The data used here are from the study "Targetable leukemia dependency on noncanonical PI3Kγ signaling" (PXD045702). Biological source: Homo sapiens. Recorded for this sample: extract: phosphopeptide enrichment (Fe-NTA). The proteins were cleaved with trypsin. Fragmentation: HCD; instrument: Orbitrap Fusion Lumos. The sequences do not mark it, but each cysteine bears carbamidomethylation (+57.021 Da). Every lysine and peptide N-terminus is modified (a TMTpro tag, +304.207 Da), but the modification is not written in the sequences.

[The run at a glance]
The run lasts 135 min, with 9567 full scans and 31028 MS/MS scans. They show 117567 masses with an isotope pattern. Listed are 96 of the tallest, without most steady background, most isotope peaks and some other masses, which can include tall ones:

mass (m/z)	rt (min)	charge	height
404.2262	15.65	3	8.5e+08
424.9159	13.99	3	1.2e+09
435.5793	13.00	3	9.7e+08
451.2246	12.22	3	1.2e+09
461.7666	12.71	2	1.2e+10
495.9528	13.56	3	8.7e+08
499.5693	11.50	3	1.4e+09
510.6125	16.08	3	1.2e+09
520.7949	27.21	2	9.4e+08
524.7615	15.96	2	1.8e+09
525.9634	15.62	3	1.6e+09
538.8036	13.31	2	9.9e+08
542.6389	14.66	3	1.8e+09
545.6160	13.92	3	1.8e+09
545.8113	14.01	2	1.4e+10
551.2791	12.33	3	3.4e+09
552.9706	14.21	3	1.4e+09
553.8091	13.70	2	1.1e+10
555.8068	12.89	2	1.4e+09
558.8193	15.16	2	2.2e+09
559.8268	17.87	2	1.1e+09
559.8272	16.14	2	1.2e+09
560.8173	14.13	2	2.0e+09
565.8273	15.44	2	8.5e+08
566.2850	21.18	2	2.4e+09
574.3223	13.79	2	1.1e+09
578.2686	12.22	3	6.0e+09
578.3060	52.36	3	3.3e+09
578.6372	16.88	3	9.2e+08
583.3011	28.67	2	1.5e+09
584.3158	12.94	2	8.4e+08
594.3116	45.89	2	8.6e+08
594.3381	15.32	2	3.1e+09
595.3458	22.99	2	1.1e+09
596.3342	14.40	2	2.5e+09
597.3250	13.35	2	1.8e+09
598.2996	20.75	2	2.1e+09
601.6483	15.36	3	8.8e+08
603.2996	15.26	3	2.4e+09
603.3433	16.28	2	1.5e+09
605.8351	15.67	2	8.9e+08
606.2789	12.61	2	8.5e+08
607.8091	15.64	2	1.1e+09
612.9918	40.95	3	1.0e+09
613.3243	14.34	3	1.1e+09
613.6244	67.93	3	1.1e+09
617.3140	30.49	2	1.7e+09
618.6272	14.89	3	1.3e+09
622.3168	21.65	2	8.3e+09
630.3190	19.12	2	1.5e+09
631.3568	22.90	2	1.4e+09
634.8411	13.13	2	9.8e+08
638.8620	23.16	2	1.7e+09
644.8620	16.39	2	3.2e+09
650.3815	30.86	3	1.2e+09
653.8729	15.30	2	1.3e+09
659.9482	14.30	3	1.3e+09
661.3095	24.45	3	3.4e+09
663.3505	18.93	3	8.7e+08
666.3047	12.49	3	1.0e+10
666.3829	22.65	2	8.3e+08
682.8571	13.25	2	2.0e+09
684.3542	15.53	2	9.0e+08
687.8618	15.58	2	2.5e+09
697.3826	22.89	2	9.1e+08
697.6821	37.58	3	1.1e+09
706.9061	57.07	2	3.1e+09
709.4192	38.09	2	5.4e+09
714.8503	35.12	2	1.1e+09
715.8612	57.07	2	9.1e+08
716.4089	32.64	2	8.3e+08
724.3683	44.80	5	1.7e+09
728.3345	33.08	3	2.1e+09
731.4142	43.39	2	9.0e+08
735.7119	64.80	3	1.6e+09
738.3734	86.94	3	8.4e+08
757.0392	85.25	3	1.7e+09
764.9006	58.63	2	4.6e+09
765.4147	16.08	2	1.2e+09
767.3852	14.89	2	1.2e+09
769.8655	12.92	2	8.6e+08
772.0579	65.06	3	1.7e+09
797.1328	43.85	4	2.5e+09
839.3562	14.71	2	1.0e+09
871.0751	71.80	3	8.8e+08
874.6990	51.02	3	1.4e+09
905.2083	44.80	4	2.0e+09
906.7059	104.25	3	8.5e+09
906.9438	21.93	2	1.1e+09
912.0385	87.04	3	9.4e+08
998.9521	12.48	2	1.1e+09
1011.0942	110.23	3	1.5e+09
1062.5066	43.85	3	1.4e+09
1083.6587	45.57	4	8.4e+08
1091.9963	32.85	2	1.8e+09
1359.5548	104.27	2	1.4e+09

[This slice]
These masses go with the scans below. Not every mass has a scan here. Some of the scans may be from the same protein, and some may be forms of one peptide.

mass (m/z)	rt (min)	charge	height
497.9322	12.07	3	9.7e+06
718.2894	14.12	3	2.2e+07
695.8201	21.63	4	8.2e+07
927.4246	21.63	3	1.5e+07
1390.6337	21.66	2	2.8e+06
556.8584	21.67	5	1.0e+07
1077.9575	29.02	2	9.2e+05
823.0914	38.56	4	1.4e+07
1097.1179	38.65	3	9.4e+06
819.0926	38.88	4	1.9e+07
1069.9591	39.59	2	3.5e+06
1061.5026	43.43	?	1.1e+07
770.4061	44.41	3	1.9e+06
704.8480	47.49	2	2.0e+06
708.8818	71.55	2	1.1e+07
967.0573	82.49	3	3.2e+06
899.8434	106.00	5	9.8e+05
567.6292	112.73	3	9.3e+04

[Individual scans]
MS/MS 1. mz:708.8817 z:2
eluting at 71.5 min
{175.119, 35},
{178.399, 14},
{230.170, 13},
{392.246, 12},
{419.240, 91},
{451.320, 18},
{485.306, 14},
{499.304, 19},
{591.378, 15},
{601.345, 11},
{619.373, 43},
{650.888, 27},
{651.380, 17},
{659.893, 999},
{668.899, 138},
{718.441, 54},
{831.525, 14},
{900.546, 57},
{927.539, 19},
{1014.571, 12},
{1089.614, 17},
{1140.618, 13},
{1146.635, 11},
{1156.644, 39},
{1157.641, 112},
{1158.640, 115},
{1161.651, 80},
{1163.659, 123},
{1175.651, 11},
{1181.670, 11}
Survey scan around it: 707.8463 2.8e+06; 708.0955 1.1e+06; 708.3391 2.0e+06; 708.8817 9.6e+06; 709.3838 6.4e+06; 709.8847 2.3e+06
Possible peptides:
- SGGIVIS[Phospho]PFR [99%]
Peak identities:
{175.119, 35} y1,
{178.399, 14} unassigned,
{230.170, 13} unassigned,
{392.246, 12} b1,
{419.240, 91} y3,
{451.320, 18} unassigned,
{485.306, 14} unassigned,
{499.304, 19} unassigned,
{591.378, 15} a4,
{601.345, 11} y5-H3PO4,
{619.373, 43} b4,
{650.888, 27} unassigned,
{651.380, 17} unassigned,
{659.893, 999} precursor-H3PO4^2+,
{668.899, 138} unassigned,
{718.441, 54} b5,
{831.525, 14} b6,
{900.546, 57} b7-H3PO4,
{927.539, 19} y9-H3PO4,
{1014.571, 12} unassigned,
{1089.614, 17} unassigned,
{1140.618, 13} unassigned,
{1146.635, 11} unassigned,
{1156.644, 39} unassigned,
{1157.641, 112} unassigned,
{1158.640, 115} unassigned,
{1161.651, 80} unassigned,
{1163.659, 123} unassigned,
{1175.651, 11} unassigned,
{1181.670, 11} unassigned

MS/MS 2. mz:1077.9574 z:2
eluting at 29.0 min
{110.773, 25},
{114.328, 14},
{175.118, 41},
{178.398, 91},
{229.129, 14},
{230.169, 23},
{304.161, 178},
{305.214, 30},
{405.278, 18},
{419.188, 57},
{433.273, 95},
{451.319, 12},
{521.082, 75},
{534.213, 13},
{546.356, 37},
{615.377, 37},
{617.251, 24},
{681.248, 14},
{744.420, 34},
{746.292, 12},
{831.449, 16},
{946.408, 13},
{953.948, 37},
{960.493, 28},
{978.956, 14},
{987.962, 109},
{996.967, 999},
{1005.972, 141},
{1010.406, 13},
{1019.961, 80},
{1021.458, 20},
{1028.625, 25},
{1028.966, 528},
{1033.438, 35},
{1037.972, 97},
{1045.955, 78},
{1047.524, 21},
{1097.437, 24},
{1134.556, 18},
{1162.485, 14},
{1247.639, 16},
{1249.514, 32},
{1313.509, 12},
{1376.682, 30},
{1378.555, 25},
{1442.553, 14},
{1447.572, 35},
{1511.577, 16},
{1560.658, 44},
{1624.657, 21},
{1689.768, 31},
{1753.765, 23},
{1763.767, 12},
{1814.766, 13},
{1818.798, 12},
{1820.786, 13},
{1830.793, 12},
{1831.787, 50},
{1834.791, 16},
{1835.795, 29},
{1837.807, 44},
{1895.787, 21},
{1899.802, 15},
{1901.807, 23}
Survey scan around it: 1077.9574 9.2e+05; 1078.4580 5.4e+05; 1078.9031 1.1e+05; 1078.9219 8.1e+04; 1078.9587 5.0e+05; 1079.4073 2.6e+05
Possible peptides:
- QLS[Phospho]ESESSLEM[Oxidation]DDER [99%]
Peak identities:
{110.773, 25} unassigned,
{114.328, 14} unassigned,
{175.118, 41} y1,
{178.398, 91} unassigned,
{229.129, 14} unassigned,
{230.169, 23} unassigned,
{304.161, 178} y2,
{305.214, 30} whole tag,
{405.278, 18} a1,
{419.188, 57} y3,
{433.273, 95} b1,
{451.319, 12} unassigned,
{521.082, 75} unassigned,
{534.213, 13} y4,
{546.356, 37} b2,
{615.377, 37} b3-H3PO4,
{617.251, 24} y5-CH4SO,
{681.248, 14} y5,
{744.420, 34} b4-H3PO4,
{746.292, 12} y6-CH4SO,
{831.449, 16} b5-H3PO4,
{946.408, 13} y8-CH4SO,
{953.948, 37} unassigned,
{960.493, 28} b6-H3PO4,
{978.956, 14} unassigned,
{987.962, 109} unassigned,
{996.967, 999} unassigned,
{1005.972, 141} unassigned,
{1010.406, 13} y8,
{1019.961, 80} unassigned,
{1021.458, 20} unassigned,
{1028.625, 25} unassigned,
{1028.966, 528} precursor-H3PO4^2+,
{1033.438, 35} y9-CH4SO,
{1037.972, 97} unassigned,
{1045.955, 78} precursor-CH4SO^2+,
{1047.524, 21} b7-H3PO4,
{1097.437, 24} y9,
{1134.556, 18} b8-H3PO4,
{1162.485, 14} y10-CH4SO,
{1247.639, 16} b9-H3PO4,
{1249.514, 32} y11-CH4SO,
{1313.509, 12} y11,
{1376.682, 30} b10-H3PO4,
{1378.555, 25} y12-CH4SO,
{1442.553, 14} y12,
{1447.572, 35} unassigned,
{1511.577, 16} y13-H3PO4,
{1560.658, 44} unassigned,
{1624.657, 21} y14-H3PO4,
{1689.768, 31} unassigned,
{1753.765, 23} b13-H3PO4,
{1763.767, 12} unassigned,
{1814.766, 13} unassigned,
{1818.798, 12} unassigned,
{1820.786, 13} unassigned,
{1830.793, 12} unassigned,
{1831.787, 50} unassigned,
{1834.791, 16} unassigned,
{1835.795, 29} unassigned,
{1837.807, 44} unassigned,
{1895.787, 21} unassigned,
{1899.802, 15} unassigned,
{1901.807, 23} unassigned

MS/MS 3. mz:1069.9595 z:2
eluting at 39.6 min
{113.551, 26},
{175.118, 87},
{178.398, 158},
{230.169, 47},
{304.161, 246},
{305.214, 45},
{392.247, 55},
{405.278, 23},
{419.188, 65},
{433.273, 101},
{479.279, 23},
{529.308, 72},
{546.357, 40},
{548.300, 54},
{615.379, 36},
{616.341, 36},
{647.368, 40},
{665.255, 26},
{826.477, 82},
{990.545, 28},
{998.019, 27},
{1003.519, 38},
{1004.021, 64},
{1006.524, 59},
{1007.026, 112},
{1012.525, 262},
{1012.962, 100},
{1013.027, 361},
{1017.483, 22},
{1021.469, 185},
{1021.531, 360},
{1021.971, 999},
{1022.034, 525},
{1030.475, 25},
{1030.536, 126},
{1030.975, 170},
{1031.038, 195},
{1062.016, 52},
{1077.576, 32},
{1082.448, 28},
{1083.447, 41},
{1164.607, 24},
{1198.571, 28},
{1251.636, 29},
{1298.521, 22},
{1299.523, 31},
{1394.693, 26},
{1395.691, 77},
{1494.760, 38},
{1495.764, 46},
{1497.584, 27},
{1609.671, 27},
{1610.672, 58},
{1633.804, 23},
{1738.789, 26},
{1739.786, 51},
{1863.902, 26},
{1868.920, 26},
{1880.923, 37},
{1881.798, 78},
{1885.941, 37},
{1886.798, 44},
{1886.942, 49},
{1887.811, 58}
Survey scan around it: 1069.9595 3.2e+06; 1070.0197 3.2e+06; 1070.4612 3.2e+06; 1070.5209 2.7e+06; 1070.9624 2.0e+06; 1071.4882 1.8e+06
Possible peptides:
- QLS[Phospho]ESESSLEMDDER [40%]
- QLSES[Phospho]ESSLEMDDER [20%]
- QLSESES[Phospho]SLEMDDER [20%]
- QLSESESS[Phospho]LEMDDER [10%]
Peak identities (top candidate):
{113.551, 26} unassigned,
{175.118, 87} y1,
{178.398, 158} unassigned,
{230.169, 47} unassigned,
{304.161, 246} y2,
{305.214, 45} whole tag,
{392.247, 55} unassigned,
{405.278, 23} a1,
{419.188, 65} y3,
{433.273, 101} b1,
{479.279, 23} unassigned,
{529.308, 72} unassigned,
{546.357, 40} b2,
{548.300, 54} unassigned,
{615.379, 36} b3-H3PO4,
{616.341, 36} unassigned,
{647.368, 40} unassigned,
{665.255, 26} y5,
{826.477, 82} unassigned,
{990.545, 28} unassigned,
{998.019, 27} unassigned,
{1003.519, 38} unassigned,
{1004.021, 64} unassigned,
{1006.524, 59} unassigned,
{1007.026, 112} unassigned,
{1012.525, 262} unassigned,
{1012.962, 100} unassigned,
{1013.027, 361} unassigned,
{1017.483, 22} unassigned,
{1021.469, 185} unassigned,
{1021.531, 360} unassigned,
{1021.971, 999} unassigned,
{1022.034, 525} unassigned,
{1030.475, 25} unassigned,
{1030.536, 126} unassigned,
{1030.975, 170} unassigned,
{1031.038, 195} unassigned,
{1062.016, 52} unassigned,
{1077.576, 32} unassigned,
{1082.448, 28} unassigned,
{1083.447, 41} unassigned,
{1164.607, 24} unassigned,
{1198.571, 28} unassigned,
{1251.636, 29} unassigned,
{1298.521, 22} unassigned,
{1299.523, 31} unassigned,
{1394.693, 26} unassigned,
{1395.691, 77} unassigned,
{1494.760, 38} unassigned,
{1495.764, 46} unassigned,
{1497.584, 27} unassigned,
{1609.671, 27} unassigned,
{1610.672, 58} unassigned,
{1633.804, 23} unassigned,
{1738.789, 26} unassigned,
{1739.786, 51} unassigned,
{1863.902, 26} unassigned,
{1868.920, 26} unassigned,
{1880.923, 37} unassigned,
{1881.798, 78} unassigned,
{1885.941, 37} unassigned,
{1886.798, 44} unassigned,
{1886.942, 49} unassigned,
{1887.811, 58} unassigned

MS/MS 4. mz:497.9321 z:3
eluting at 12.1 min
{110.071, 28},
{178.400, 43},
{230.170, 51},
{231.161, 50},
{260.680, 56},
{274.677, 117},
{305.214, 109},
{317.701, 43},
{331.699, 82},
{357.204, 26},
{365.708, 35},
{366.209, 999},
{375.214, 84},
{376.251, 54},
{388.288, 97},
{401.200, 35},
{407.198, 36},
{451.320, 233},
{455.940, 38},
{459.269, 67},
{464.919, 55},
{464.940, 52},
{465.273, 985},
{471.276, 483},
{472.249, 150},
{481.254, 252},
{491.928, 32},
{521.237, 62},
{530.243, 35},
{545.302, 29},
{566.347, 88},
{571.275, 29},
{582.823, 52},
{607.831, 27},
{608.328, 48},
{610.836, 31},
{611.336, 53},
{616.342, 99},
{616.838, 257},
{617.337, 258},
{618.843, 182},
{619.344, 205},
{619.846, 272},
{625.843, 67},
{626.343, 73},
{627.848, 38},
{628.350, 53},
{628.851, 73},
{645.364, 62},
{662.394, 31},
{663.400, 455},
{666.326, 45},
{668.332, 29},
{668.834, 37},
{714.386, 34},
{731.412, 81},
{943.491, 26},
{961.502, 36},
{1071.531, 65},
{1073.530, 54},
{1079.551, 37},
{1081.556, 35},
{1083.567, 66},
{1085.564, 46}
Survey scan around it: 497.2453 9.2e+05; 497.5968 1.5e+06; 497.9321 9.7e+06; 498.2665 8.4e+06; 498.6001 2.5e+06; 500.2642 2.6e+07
Possible peptides:
- RSNS[Phospho]PDK [99%]
Peak identities:
{110.071, 28} unassigned,
{178.400, 43} unassigned,
{230.170, 51} unassigned,
{231.161, 50} b1^2+,
{260.680, 56} unassigned,
{274.677, 117} b2^2+,
{305.214, 109} whole tag,
{317.701, 43} unassigned,
{331.699, 82} b3^2+,
{357.204, 26} unassigned,
{365.708, 35} unassigned,
{366.209, 999} b4-H3PO4^2+,
{375.214, 84} unassigned,
{376.251, 54} unassigned,
{388.288, 97} unassigned,
{401.200, 35} unassigned,
{407.198, 36} unassigned,
{451.320, 233} y1,
{455.940, 38} unassigned,
{459.269, 67} unassigned,
{464.919, 55} unassigned,
{464.940, 52} unassigned,
{465.273, 985} precursor-H3PO4^3+,
{471.276, 483} unassigned,
{472.249, 150} b6-H3PO4^2+,
{481.254, 252} unassigned,
{491.928, 32} precursor-H2O^3+,
{521.237, 62} b6^2+,
{530.243, 35} unassigned,
{545.302, 29} unassigned,
{566.347, 88} y2,
{571.275, 29} unassigned,
{582.823, 52} unassigned,
{607.831, 27} unassigned,
{608.328, 48} unassigned,
{610.836, 31} unassigned,
{611.336, 53} unassigned,
{616.342, 99} unassigned,
{616.838, 257} unassigned,
{617.337, 258} unassigned,
{618.843, 182} unassigned,
{619.344, 205} unassigned,
{619.846, 272} unassigned,
{625.843, 67} unassigned,
{626.343, 73} unassigned,
{627.848, 38} unassigned,
{628.350, 53} unassigned,
{628.851, 73} unassigned,
{645.364, 62} b3-NH3,
{662.394, 31} b3,
{663.400, 455} y3,
{666.326, 45} unassigned,
{668.332, 29} unassigned,
{668.834, 37} unassigned,
{714.386, 34} unassigned,
{731.412, 81} b4-H3PO4,
{943.491, 26} b6-H3PO4,
{961.502, 36} unassigned,
{1071.531, 65} unassigned,
{1073.530, 54} unassigned,
{1079.551, 37} unassigned,
{1081.556, 35} unassigned,
{1083.567, 66} unassigned,
{1085.564, 46} unassigned

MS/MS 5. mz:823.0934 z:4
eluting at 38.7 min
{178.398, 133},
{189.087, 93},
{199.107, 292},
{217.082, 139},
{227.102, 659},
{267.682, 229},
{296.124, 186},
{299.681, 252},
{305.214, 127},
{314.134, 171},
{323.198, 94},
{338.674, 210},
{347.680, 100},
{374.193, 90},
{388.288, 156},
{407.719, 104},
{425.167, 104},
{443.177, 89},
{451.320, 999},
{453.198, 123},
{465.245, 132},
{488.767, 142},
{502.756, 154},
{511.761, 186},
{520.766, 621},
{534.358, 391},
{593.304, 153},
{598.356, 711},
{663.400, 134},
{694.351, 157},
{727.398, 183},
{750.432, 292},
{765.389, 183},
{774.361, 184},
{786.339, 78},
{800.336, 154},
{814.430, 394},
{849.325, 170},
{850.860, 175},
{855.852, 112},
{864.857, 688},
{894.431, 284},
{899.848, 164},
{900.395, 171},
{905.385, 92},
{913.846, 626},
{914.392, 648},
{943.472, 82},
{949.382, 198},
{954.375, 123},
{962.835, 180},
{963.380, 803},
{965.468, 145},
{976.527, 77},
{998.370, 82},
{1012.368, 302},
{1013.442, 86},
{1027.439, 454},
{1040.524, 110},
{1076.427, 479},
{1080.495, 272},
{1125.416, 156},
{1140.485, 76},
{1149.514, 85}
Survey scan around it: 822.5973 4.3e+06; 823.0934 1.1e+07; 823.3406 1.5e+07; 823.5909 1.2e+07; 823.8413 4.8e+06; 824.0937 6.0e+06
Possible peptides:
- CQTAEADS[Phospho]ES[Phospho]DHEVPEPESEM[Oxidation]K [99%]
Peak identities:
{178.398, 133} unassigned,
{189.087, 93} int(ES-CO),
{199.107, 292} int(PE-CO),
{217.082, 139} int(ES),
{227.102, 659} int(PE),
{267.682, 229} y2-CH4SO^2+,
{296.124, 186} int(PES-H2O),
{299.681, 252} y2^2+,
{305.214, 127} whole tag,
{314.134, 171} int(PES),
{323.198, 94} unassigned,
{338.674, 210} unassigned,
{347.680, 100} unassigned,
{374.193, 90} unassigned,
{388.288, 156} unassigned,
{407.719, 104} y4^2+,
{425.167, 104} unassigned,
{443.177, 89} int(EPES),
{451.320, 999} y1,
{453.198, 123} int(PEPE),
{465.245, 132} b1,
{488.767, 142} y6-CH4SO^2+,
{502.756, 154} unassigned,
{511.761, 186} y6-H2O^2+,
{520.766, 621} y6^2+,
{534.358, 391} y2-CH4SO,
{593.304, 153} b2,
{598.356, 711} y2,
{663.400, 134} y3-CH4SO,
{694.351, 157} b3,
{727.398, 183} y3,
{750.432, 292} y4-CH4SO,
{765.389, 183} b4,
{774.361, 184} unassigned,
{786.339, 78} unassigned,
{800.336, 154} unassigned,
{814.430, 394} y4,
{849.325, 170} b12-H3PO4^2+,
{850.860, 175} unassigned,
{855.852, 112} unassigned,
{864.857, 688} unassigned,
{894.431, 284} b5,
{899.848, 164} unassigned,
{900.395, 171} unassigned,
{905.385, 92} unassigned,
{913.846, 626} b13-H3PO4^2+,
{914.392, 648} unassigned,
{943.472, 82} y5,
{949.382, 198} unassigned,
{954.375, 123} unassigned,
{962.835, 180} b13^2+,
{963.380, 803} b14-H3PO4^2+,
{965.468, 145} b6,
{976.527, 77} y6-CH4SO,
{998.370, 82} unassigned,
{1012.368, 302} b14^2+,
{1013.442, 86} unassigned,
{1027.439, 454} unassigned,
{1040.524, 110} y6,
{1076.427, 479} b16-H3PO4^2+,
{1080.495, 272} b7,
{1125.416, 156} b16^2+,
{1140.485, 76} unassigned,
{1149.514, 85} b8-H3PO4

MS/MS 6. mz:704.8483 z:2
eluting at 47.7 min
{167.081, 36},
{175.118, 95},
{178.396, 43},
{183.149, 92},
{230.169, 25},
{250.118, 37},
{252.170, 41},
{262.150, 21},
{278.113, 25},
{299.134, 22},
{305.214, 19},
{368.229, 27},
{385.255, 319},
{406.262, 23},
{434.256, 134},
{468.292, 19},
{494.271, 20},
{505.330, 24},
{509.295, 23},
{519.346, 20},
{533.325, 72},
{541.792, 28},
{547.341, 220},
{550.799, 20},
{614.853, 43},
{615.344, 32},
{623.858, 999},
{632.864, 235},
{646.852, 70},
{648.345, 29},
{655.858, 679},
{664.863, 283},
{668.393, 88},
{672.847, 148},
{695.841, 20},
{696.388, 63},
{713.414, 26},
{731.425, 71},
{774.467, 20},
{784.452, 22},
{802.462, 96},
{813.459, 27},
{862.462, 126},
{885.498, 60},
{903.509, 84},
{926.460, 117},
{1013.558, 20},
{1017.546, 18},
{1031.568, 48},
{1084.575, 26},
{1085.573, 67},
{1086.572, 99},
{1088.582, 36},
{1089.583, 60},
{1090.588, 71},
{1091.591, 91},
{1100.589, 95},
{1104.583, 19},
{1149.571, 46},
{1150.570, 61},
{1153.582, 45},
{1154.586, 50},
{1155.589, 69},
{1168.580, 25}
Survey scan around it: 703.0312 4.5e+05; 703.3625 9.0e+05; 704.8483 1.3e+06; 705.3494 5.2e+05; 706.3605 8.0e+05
Possible peptides:
- EVYM[Oxidation]T[Phospho]PLR [99%]
Peak identities:
{167.081, 36} unassigned,
{175.118, 95} y1,
{178.396, 43} unassigned,
{183.149, 92} unassigned,
{230.169, 25} unassigned,
{250.118, 37} unassigned,
{252.170, 41} unassigned,
{262.150, 21} unassigned,
{278.113, 25} unassigned,
{299.134, 22} unassigned,
{305.214, 19} whole tag,
{368.229, 27} y3-NH3,
{385.255, 319} y3,
{406.262, 23} a1,
{434.256, 134} b1,
{468.292, 19} y4-H3PO4,
{494.271, 20} unassigned,
{505.330, 24} a2,
{509.295, 23} unassigned,
{519.346, 20} unassigned,
{533.325, 72} b2,
{541.792, 28} unassigned,
{547.341, 220} unassigned,
{550.799, 20} unassigned,
{614.853, 43} unassigned,
{615.344, 32} unassigned,
{623.858, 999} unassigned,
{632.864, 235} unassigned,
{646.852, 70} unassigned,
{648.345, 29} unassigned,
{655.858, 679} precursor-H3PO4^2+,
{664.863, 283} unassigned,
{668.393, 88} a3,
{672.847, 148} precursor-CH4SO^2+,
{695.841, 20} precursor-H2O^2+,
{696.388, 63} b3,
{713.414, 26} unassigned,
{731.425, 71} unassigned,
{774.467, 20} unassigned,
{784.452, 22} unassigned,
{802.462, 96} unassigned,
{813.459, 27} unassigned,
{862.462, 126} unassigned,
{885.498, 60} unassigned,
{903.509, 84} unassigned,
{926.460, 117} b5-H3PO4,
{1013.558, 20} unassigned,
{1017.546, 18} unassigned,
{1031.568, 48} unassigned,
{1084.575, 26} unassigned,
{1085.573, 67} unassigned,
{1086.572, 99} unassigned,
{1088.582, 36} unassigned,
{1089.583, 60} unassigned,
{1090.588, 71} unassigned,
{1091.591, 91} unassigned,
{1100.589, 95} unassigned,
{1104.583, 19} unassigned,
{1149.571, 46} unassigned,
{1150.570, 61} unassigned,
{1153.582, 45} unassigned,
{1154.586, 50} unassigned,
{1155.589, 69} unassigned,
{1168.580, 25} unassigned

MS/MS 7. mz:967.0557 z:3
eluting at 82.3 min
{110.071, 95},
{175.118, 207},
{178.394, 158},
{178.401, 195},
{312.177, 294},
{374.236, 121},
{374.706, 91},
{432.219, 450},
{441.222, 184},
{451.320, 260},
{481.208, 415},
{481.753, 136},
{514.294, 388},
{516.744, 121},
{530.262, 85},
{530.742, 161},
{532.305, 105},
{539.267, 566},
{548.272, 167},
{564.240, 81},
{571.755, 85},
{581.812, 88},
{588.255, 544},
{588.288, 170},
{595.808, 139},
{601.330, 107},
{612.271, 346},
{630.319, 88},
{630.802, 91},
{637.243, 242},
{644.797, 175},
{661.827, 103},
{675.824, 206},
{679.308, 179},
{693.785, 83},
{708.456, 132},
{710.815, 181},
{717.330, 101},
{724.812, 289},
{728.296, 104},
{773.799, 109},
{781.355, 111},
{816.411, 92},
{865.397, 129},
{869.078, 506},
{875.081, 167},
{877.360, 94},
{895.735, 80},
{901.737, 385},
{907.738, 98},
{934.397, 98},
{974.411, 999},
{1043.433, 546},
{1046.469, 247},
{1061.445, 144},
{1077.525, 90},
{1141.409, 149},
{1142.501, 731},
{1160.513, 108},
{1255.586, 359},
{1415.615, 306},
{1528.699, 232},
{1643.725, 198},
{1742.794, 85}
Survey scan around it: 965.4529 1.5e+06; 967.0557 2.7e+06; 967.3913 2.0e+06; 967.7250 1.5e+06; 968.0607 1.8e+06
Possible peptides: no confident match

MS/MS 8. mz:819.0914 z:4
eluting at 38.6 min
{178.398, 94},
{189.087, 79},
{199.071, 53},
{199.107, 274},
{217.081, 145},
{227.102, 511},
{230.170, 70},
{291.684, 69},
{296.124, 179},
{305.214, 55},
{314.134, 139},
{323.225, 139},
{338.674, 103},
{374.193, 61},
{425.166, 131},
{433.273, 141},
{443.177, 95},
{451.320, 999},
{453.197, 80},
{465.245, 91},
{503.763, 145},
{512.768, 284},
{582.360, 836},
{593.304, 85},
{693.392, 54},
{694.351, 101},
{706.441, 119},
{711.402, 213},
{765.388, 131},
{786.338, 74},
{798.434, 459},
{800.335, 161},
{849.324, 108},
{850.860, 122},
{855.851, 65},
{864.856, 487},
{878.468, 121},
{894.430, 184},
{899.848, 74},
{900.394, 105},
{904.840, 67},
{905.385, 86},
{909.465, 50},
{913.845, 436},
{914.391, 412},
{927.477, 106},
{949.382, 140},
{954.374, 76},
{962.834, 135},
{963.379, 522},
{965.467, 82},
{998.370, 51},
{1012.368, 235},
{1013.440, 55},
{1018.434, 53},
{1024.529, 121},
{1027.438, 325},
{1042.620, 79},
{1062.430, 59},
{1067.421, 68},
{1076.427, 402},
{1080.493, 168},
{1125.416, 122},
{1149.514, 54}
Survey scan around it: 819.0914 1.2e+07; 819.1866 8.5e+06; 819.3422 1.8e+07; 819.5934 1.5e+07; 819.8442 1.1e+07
Compared with scan 5, this peptide measures about 16.01 Da lighter. Shared peaks include scan 5's b4, b5, b6, b7, b13^2+, b14^2+, b16^2+ and y1. Moved by the same mass, divided by the ion's charge: that scan's y2 to 582.360, y2^2+ to 291.684, y3 to 711.402, y4 to 798.434, y5 to 927.477.
Possible peptides:
- CQTAEADS[Phospho]ES[Phospho]DHEVPEPESEMK [99%]
Peak identities:
{178.398, 94} unassigned,
{189.087, 79} int(ES-CO),
{199.071, 53} int(ES-H2O),
{199.107, 274} int(PE-CO),
{217.081, 145} int(ES),
{227.102, 511} int(PE),
{230.170, 70} unassigned,
{291.684, 69} y2^2+,
{296.124, 179} int(PES-H2O),
{305.214, 55} whole tag,
{314.134, 139} int(PES),
{323.225, 139} unassigned,
{338.674, 103} unassigned,
{374.193, 61} unassigned,
{425.166, 131} unassigned,
{433.273, 141} unassigned,
{443.177, 95} int(EPES),
{451.320, 999} y1,
{453.197, 80} int(PEPE),
{465.245, 91} b1,
{503.763, 145} y6-H2O^2+,
{512.768, 284} y6^2+,
{582.360, 836} y2,
{593.304, 85} b2,
{693.392, 54} y3-H2O,
{694.351, 101} b3,
{706.441, 119} unassigned,
{711.402, 213} y3,
{765.388, 131} b4,
{786.338, 74} unassigned,
{798.434, 459} y4,
{800.335, 161} unassigned,
{849.324, 108} b12-H3PO4^2+,
{850.860, 122} unassigned,
{855.851, 65} unassigned,
{864.856, 487} unassigned,
{878.468, 121} unassigned,
{894.430, 184} b5,
{899.848, 74} unassigned,
{900.394, 105} unassigned,
{904.840, 67} unassigned,
{905.385, 86} unassigned,
{909.465, 50} y5-H2O,
{913.845, 436} b13-H3PO4^2+,
{914.391, 412} unassigned,
{927.477, 106} y5,
{949.382, 140} unassigned,
{954.374, 76} unassigned,
{962.834, 135} b13^2+,
{963.379, 522} b14-H3PO4^2+,
{965.467, 82} b6,
{998.370, 51} unassigned,
{1012.368, 235} b14^2+,
{1013.440, 55} unassigned,
{1018.434, 53} unassigned,
{1024.529, 121} y6,
{1027.438, 325} unassigned,
{1042.620, 79} unassigned,
{1062.430, 59} unassigned,
{1067.421, 68} unassigned,
{1076.427, 402} b16-H3PO4^2+,
{1080.493, 168} b7,
{1125.416, 122} b16^2+,
{1149.514, 54} b8-H3PO4

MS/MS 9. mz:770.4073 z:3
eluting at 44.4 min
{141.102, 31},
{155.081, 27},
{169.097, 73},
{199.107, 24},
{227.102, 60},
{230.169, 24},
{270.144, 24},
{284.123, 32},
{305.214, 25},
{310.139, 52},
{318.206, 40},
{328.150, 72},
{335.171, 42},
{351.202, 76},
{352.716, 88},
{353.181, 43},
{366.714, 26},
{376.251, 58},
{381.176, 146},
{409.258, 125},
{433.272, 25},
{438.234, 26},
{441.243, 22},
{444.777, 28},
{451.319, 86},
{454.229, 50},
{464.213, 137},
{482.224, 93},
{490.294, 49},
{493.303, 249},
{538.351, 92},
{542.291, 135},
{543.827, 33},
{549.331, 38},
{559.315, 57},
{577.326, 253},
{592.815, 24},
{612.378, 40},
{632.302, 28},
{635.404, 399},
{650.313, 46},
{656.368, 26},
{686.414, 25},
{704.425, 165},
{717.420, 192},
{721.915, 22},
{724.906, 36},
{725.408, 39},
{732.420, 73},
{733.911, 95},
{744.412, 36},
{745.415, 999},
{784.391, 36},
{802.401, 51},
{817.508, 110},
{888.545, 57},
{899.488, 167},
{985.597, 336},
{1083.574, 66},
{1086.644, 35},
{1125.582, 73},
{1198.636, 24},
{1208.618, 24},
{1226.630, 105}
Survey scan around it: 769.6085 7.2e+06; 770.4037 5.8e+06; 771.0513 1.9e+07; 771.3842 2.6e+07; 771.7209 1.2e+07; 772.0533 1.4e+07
Possible peptides:
- AGGSPAPGPETPAIS[Phospho]PSK [99%]
Peak identities:
{141.102, 31} int(PA-CO),
{155.081, 27} int(PG),
{169.097, 73} int(PA),
{199.107, 24} int(TP),
{227.102, 60} int(PE),
{230.169, 24} unassigned,
{270.144, 24} int(TPA),
{284.123, 32} int(GPE),
{305.214, 25} whole tag,
{310.139, 52} int(PET-H2O),
{318.206, 40} y3^2+,
{328.150, 72} int(PET),
{335.171, 42} unassigned,
{351.202, 76} unassigned,
{352.716, 88} y4-H3PO4^2+,
{353.181, 43} int(SPAP),
{366.714, 26} unassigned,
{376.251, 58} b1,
{381.176, 146} int(PGPE),
{409.258, 125} y5-H3PO4^2+,
{433.272, 25} b2,
{438.234, 26} unassigned,
{441.243, 22} unassigned,
{444.777, 28} y6-H3PO4^2+,
{451.319, 86} y1,
{454.229, 50} unassigned,
{464.213, 137} unassigned,
{482.224, 93} int(PGPET),
{490.294, 49} b3,
{493.303, 249} y7-H3PO4^2+,
{538.351, 92} y2,
{542.291, 135} y7^2+,
{543.827, 33} y8-H3PO4^2+,
{549.331, 38} a4,
{559.315, 57} b4-H2O,
{577.326, 253} b4,
{592.815, 24} y8^2+,
{612.378, 40} unassigned,
{632.302, 28} unassigned,
{635.404, 399} y3,
{650.313, 46} unassigned,
{656.368, 26} b5-H2O,
{686.414, 25} unassigned,
{704.425, 165} y4-H3PO4,
{717.420, 192} a6,
{721.915, 22} unassigned,
{724.906, 36} unassigned,
{725.408, 39} unassigned,
{732.420, 73} unassigned,
{733.911, 95} y12-H3PO4^2+,
{744.412, 36} unassigned,
{745.415, 999} b6,
{784.391, 36} y4-H2O,
{802.401, 51} y4,
{817.508, 110} y5-H3PO4,
{888.545, 57} y6-H3PO4,
{899.488, 167} b8,
{985.597, 336} y7-H3PO4,
{1083.574, 66} y7,
{1086.644, 35} y8-H3PO4,
{1125.582, 73} b10,
{1198.636, 24} a11,
{1208.618, 24} b11-H2O,
{1226.630, 105} b11

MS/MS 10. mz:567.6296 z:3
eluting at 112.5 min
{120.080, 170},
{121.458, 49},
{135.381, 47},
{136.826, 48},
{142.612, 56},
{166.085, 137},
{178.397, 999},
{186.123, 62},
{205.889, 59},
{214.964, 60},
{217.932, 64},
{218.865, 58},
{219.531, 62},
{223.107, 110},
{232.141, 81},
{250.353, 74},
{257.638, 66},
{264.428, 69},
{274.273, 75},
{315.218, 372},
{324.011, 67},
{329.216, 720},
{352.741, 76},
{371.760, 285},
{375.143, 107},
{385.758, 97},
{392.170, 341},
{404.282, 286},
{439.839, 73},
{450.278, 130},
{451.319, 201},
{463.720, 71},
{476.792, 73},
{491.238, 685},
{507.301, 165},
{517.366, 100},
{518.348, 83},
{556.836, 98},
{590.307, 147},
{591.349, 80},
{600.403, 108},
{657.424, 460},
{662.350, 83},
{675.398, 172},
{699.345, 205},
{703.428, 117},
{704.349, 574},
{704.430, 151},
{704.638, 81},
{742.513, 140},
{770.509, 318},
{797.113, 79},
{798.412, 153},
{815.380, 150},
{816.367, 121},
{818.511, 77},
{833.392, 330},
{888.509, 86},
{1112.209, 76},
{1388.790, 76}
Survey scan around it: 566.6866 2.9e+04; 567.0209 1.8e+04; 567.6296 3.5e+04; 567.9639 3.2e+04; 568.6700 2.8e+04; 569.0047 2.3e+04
Possible peptides:
- VLT[Phospho]GLENVVCGR [99%]
Peak identities:
{120.080, 170} unassigned,
{121.458, 49} unassigned,
{135.381, 47} unassigned,
{136.826, 48} unassigned,
{142.612, 56} unassigned,
{166.085, 137} unassigned,
{178.397, 999} unassigned,
{186.123, 62} unassigned,
{205.889, 59} unassigned,
{214.964, 60} unassigned,
{217.932, 64} unassigned,
{218.865, 58} unassigned,
{219.531, 62} unassigned,
{223.107, 110} unassigned,
{232.141, 81} y2,
{250.353, 74} unassigned,
{257.638, 66} unassigned,
{264.428, 69} unassigned,
{274.273, 75} unassigned,
{315.218, 372} unassigned,
{324.011, 67} unassigned,
{329.216, 720} unassigned,
{352.741, 76} unassigned,
{371.760, 285} unassigned,
{375.143, 107} y3-NH3,
{385.758, 97} unassigned,
{392.170, 341} y3,
{404.282, 286} b1,
{439.839, 73} unassigned,
{450.278, 130} unassigned,
{451.319, 201} unassigned,
{463.720, 71} unassigned,
{476.792, 73} unassigned,
{491.238, 685} y4,
{507.301, 165} unassigned,
{517.366, 100} b2,
{518.348, 83} unassigned,
{556.836, 98} unassigned,
{590.307, 147} y5,
{591.349, 80} unassigned,
{600.403, 108} b3-H3PO4,
{657.424, 460} b4-H3PO4,
{662.350, 83} unassigned,
{675.398, 172} unassigned,
{699.345, 205} unassigned,
{703.428, 117} unassigned,
{704.349, 574} y6,
{704.430, 151} unassigned,
{704.638, 81} unassigned,
{742.513, 140} unassigned,
{770.509, 318} b5-H3PO4,
{797.113, 79} unassigned,
{798.412, 153} unassigned,
{815.380, 150} y7-H2O,
{816.367, 121} y7-NH3,
{818.511, 77} unassigned,
{833.392, 330} y7,
{888.509, 86} unassigned,
{1112.209, 76} unassigned,
{1388.790, 76} unassigned

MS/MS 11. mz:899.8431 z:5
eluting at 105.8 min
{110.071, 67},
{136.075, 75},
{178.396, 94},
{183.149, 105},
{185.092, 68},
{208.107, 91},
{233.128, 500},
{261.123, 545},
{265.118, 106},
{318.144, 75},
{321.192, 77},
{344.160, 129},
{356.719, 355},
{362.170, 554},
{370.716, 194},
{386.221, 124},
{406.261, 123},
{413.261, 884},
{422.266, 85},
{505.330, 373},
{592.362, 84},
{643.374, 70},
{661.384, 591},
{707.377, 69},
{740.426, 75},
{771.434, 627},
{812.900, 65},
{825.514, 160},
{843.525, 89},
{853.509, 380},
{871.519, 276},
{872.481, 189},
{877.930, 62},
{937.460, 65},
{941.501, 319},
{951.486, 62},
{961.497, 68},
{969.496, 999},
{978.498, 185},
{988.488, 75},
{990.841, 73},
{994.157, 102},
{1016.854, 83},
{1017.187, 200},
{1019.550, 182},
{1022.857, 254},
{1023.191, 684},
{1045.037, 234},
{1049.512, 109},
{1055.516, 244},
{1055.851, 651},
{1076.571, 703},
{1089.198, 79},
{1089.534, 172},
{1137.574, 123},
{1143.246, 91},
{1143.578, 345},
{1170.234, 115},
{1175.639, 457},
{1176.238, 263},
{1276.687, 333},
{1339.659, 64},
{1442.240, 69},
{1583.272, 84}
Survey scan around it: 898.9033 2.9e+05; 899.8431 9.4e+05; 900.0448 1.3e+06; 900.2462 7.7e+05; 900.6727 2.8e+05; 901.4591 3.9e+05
Possible peptides:
- TVSS[Phospho]PIPYTPSPSSSRPIS[Phospho]PGLSYASHTVGFTPPTSLTR as its M+1 isotope [25%]
- TVSS[Phospho]PIPYTPS[Phospho]PSSSRPISPGLSYASHTVGFTPPTSLTR as its M+1 isotope [25%]
- TVSS[Phospho]PIPYT[Phospho]PSPSSSRPISPGLSYASHTVGFTPPTSLTR as its M+1 isotope [20%]
- TVSS[Phospho]PIPYTPSPSSS[Phospho]RPISPGLSYASHTVGFTPPTSLTR as its M+1 isotope [5%]
- anything else [25%]
Peak identities (top candidate):
{110.071, 67} Imm-H,
{136.075, 75} Imm-Y,
{178.396, 94} unassigned,
{183.149, 105} unassigned,
{185.092, 68} int(PS),
{208.107, 91} unassigned,
{233.128, 500} int(PY-CO),
{261.123, 545} int(PY),
{265.118, 106} int(YT),
{318.144, 75} unassigned,
{321.192, 77} unassigned,
{344.160, 129} int(PYT-H2O),
{356.719, 355} unassigned,
{362.170, 554} int(PYT),
{370.716, 194} unassigned,
{386.221, 124} y7^2+,
{406.261, 123} b1,
{413.261, 884} unassigned,
{422.266, 85} unassigned,
{505.330, 373} b2,
{592.362, 84} b3,
{643.374, 70} unassigned,
{661.384, 591} b4-H3PO4,
{707.377, 69} y13^2+,
{740.426, 75} unassigned,
{771.434, 627} y7,
{812.900, 65} unassigned,
{825.514, 160} unassigned,
{843.525, 89} unassigned,
{853.509, 380} unassigned,
{871.519, 276} b6-H3PO4,
{872.481, 189} y8,
{877.930, 62} unassigned,
{937.460, 65} unassigned,
{941.501, 319} a6,
{951.486, 62} b6-H2O,
{961.497, 68} unassigned,
{969.496, 999} b6,
{978.498, 185} unassigned,
{988.488, 75} unassigned,
{990.841, 73} unassigned,
{994.157, 102} y28^3+,
{1016.854, 83} unassigned,
{1017.187, 200} unassigned,
{1019.550, 182} y9,
{1022.857, 254} unassigned,
{1023.191, 684} unassigned,
{1045.037, 234} y20^2+,
{1049.512, 109} unassigned,
{1055.516, 244} y30^3+,
{1055.851, 651} y30^3+ iso1,
{1076.571, 703} y10,
{1089.198, 79} y31^3+,
{1089.534, 172} y31^3+ iso1,
{1137.574, 123} unassigned,
{1143.246, 91} unassigned,
{1143.578, 345} unassigned,
{1170.234, 115} unassigned,
{1175.639, 457} y11,
{1176.238, 263} unassigned,
{1276.687, 333} y12,
{1339.659, 64} unassigned,
{1442.240, 69} unassigned,
{1583.272, 84} unassigned

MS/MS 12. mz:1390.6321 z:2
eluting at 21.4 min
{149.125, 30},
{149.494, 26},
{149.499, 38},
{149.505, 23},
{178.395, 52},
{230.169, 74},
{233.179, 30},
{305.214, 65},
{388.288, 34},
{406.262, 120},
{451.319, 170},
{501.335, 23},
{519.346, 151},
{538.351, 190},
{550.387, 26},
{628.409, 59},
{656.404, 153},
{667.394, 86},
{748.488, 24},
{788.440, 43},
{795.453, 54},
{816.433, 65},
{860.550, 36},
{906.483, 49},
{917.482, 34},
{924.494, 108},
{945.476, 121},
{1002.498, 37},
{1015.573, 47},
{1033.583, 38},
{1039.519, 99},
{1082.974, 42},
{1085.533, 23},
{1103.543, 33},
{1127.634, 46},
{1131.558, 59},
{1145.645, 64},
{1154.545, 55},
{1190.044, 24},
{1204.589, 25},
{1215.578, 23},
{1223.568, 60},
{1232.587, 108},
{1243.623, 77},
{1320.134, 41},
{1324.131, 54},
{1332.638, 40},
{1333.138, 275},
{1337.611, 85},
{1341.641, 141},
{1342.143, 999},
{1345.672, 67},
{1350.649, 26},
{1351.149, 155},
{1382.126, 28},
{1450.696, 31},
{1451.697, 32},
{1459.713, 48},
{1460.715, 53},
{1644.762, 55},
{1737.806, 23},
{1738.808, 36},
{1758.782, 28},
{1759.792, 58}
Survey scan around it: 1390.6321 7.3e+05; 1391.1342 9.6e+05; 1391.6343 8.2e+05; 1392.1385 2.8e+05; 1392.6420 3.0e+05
Possible peptides:
- TLHCEGTEINS[Phospho]DDEQESK [99%]
Peak identities:
{149.125, 30} unassigned,
{149.494, 26} unassigned,
{149.499, 38} unassigned,
{149.505, 23} unassigned,
{178.395, 52} unassigned,
{230.169, 74} unassigned,
{233.179, 30} unassigned,
{305.214, 65} whole tag,
{388.288, 34} unassigned,
{406.262, 120} b1,
{451.319, 170} y1,
{501.335, 23} b2-H2O,
{519.346, 151} b2,
{538.351, 190} y2,
{550.387, 26} unassigned,
{628.409, 59} a3,
{656.404, 153} b3,
{667.394, 86} y3,
{748.488, 24} unassigned,
{788.440, 43} a4,
{795.453, 54} y4,
{816.433, 65} b4,
{860.550, 36} unassigned,
{906.483, 49} y5-H2O,
{917.482, 34} a5,
{924.494, 108} y5,
{945.476, 121} b5,
{1002.498, 37} b6,
{1015.573, 47} unassigned,
{1033.583, 38} unassigned,
{1039.519, 99} y6,
{1082.974, 42} unassigned,
{1085.533, 23} b7-H2O,
{1103.543, 33} b7,
{1127.634, 46} unassigned,
{1131.558, 59} unassigned,
{1145.645, 64} unassigned,
{1154.545, 55} y7,
{1190.044, 24} unassigned,
{1204.589, 25} a8,
{1215.578, 23} unassigned,
{1223.568, 60} y8-H3PO4,
{1232.587, 108} b8,
{1243.623, 77} unassigned,
{1320.134, 41} unassigned,
{1324.131, 54} unassigned,
{1332.638, 40} unassigned,
{1333.138, 275} unassigned,
{1337.611, 85} y9-H3PO4,
{1341.641, 141} precursor-H3PO4^2+,
{1342.143, 999} unassigned,
{1345.672, 67} b9,
{1350.649, 26} unassigned,
{1351.149, 155} unassigned,
{1382.126, 28} precursor-NH3^2+,
{1450.696, 31} y10-H3PO4,
{1451.697, 32} y10-H3PO4 iso1,
{1459.713, 48} b10,
{1460.715, 53} b10 iso1,
{1644.762, 55} unassigned,
{1737.806, 23} y13-H3PO4,
{1738.808, 36} y13-H3PO4 iso1,
{1758.782, 28} b13-H3PO4,
{1759.792, 58} b13-H3PO4 iso1

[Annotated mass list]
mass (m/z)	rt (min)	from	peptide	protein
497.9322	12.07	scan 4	RSNS[Phospho]PDK	CCDC6
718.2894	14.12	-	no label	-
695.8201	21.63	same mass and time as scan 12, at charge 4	TLHCEGTEINS[Phospho]DDEQESK	NCAPG
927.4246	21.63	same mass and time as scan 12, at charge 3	TLHCEGTEINS[Phospho]DDEQESK	NCAPG
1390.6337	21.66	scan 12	TLHCEGTEINS[Phospho]DDEQESK	NCAPG
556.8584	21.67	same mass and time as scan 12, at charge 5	TLHCEGTEINS[Phospho]DDEQESK	NCAPG
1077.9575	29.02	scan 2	QLS[Phospho]ESESSLEM[Oxidation]DDER	CCDC6
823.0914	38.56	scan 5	CQTAEADS[Phospho]ES[Phospho]DHEVPEPESEM[Oxidation]K	NCAPG
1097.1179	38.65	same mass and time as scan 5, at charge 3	CQTAEADS[Phospho]ES[Phospho]DHEVPEPESEM[Oxidation]K	NCAPG
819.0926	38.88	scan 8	CQTAEADS[Phospho]ES[Phospho]DHEVPEPESEMK	NCAPG
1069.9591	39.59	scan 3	QLS[Phospho]ESESSLEMDDER (site uncertain)	CCDC6
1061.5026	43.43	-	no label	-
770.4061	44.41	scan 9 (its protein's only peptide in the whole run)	AGGSPAPGPETPAIS[Phospho]PSK	DUT (rests on one peptide)
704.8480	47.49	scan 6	EVYM[Oxidation]T[Phospho]PLR	NCAPG
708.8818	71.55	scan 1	SGGIVIS[Phospho]PFR	CCDC6
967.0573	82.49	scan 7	no label	-
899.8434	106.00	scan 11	TVSS[Phospho]PIPYTPSPSSSRPIS[Phospho]PGLSYASHTVGFTPPTSLTR as its M+1 isotope (only a guess)	CCDC6, if the peptide is right
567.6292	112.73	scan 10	VLT[Phospho]GLENVVCGR	MCC

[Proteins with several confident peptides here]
- Scans 1, 2, 3 and 4: 3 peptides of Coiled-coil domain-containing protein 6 (CCDC6, Q16204). These scans cover residues 46-55, 321-335 and 416-422 of its 474 residues. Scan 11 may belong here too.
- Scans 5, 6, 8 and 12: 3 peptides of Condensin complex subunit 3 (NCAPG, Q9BPX3). These scans cover residues 664-681, 927-934 and 966-987 of its 1015 residues.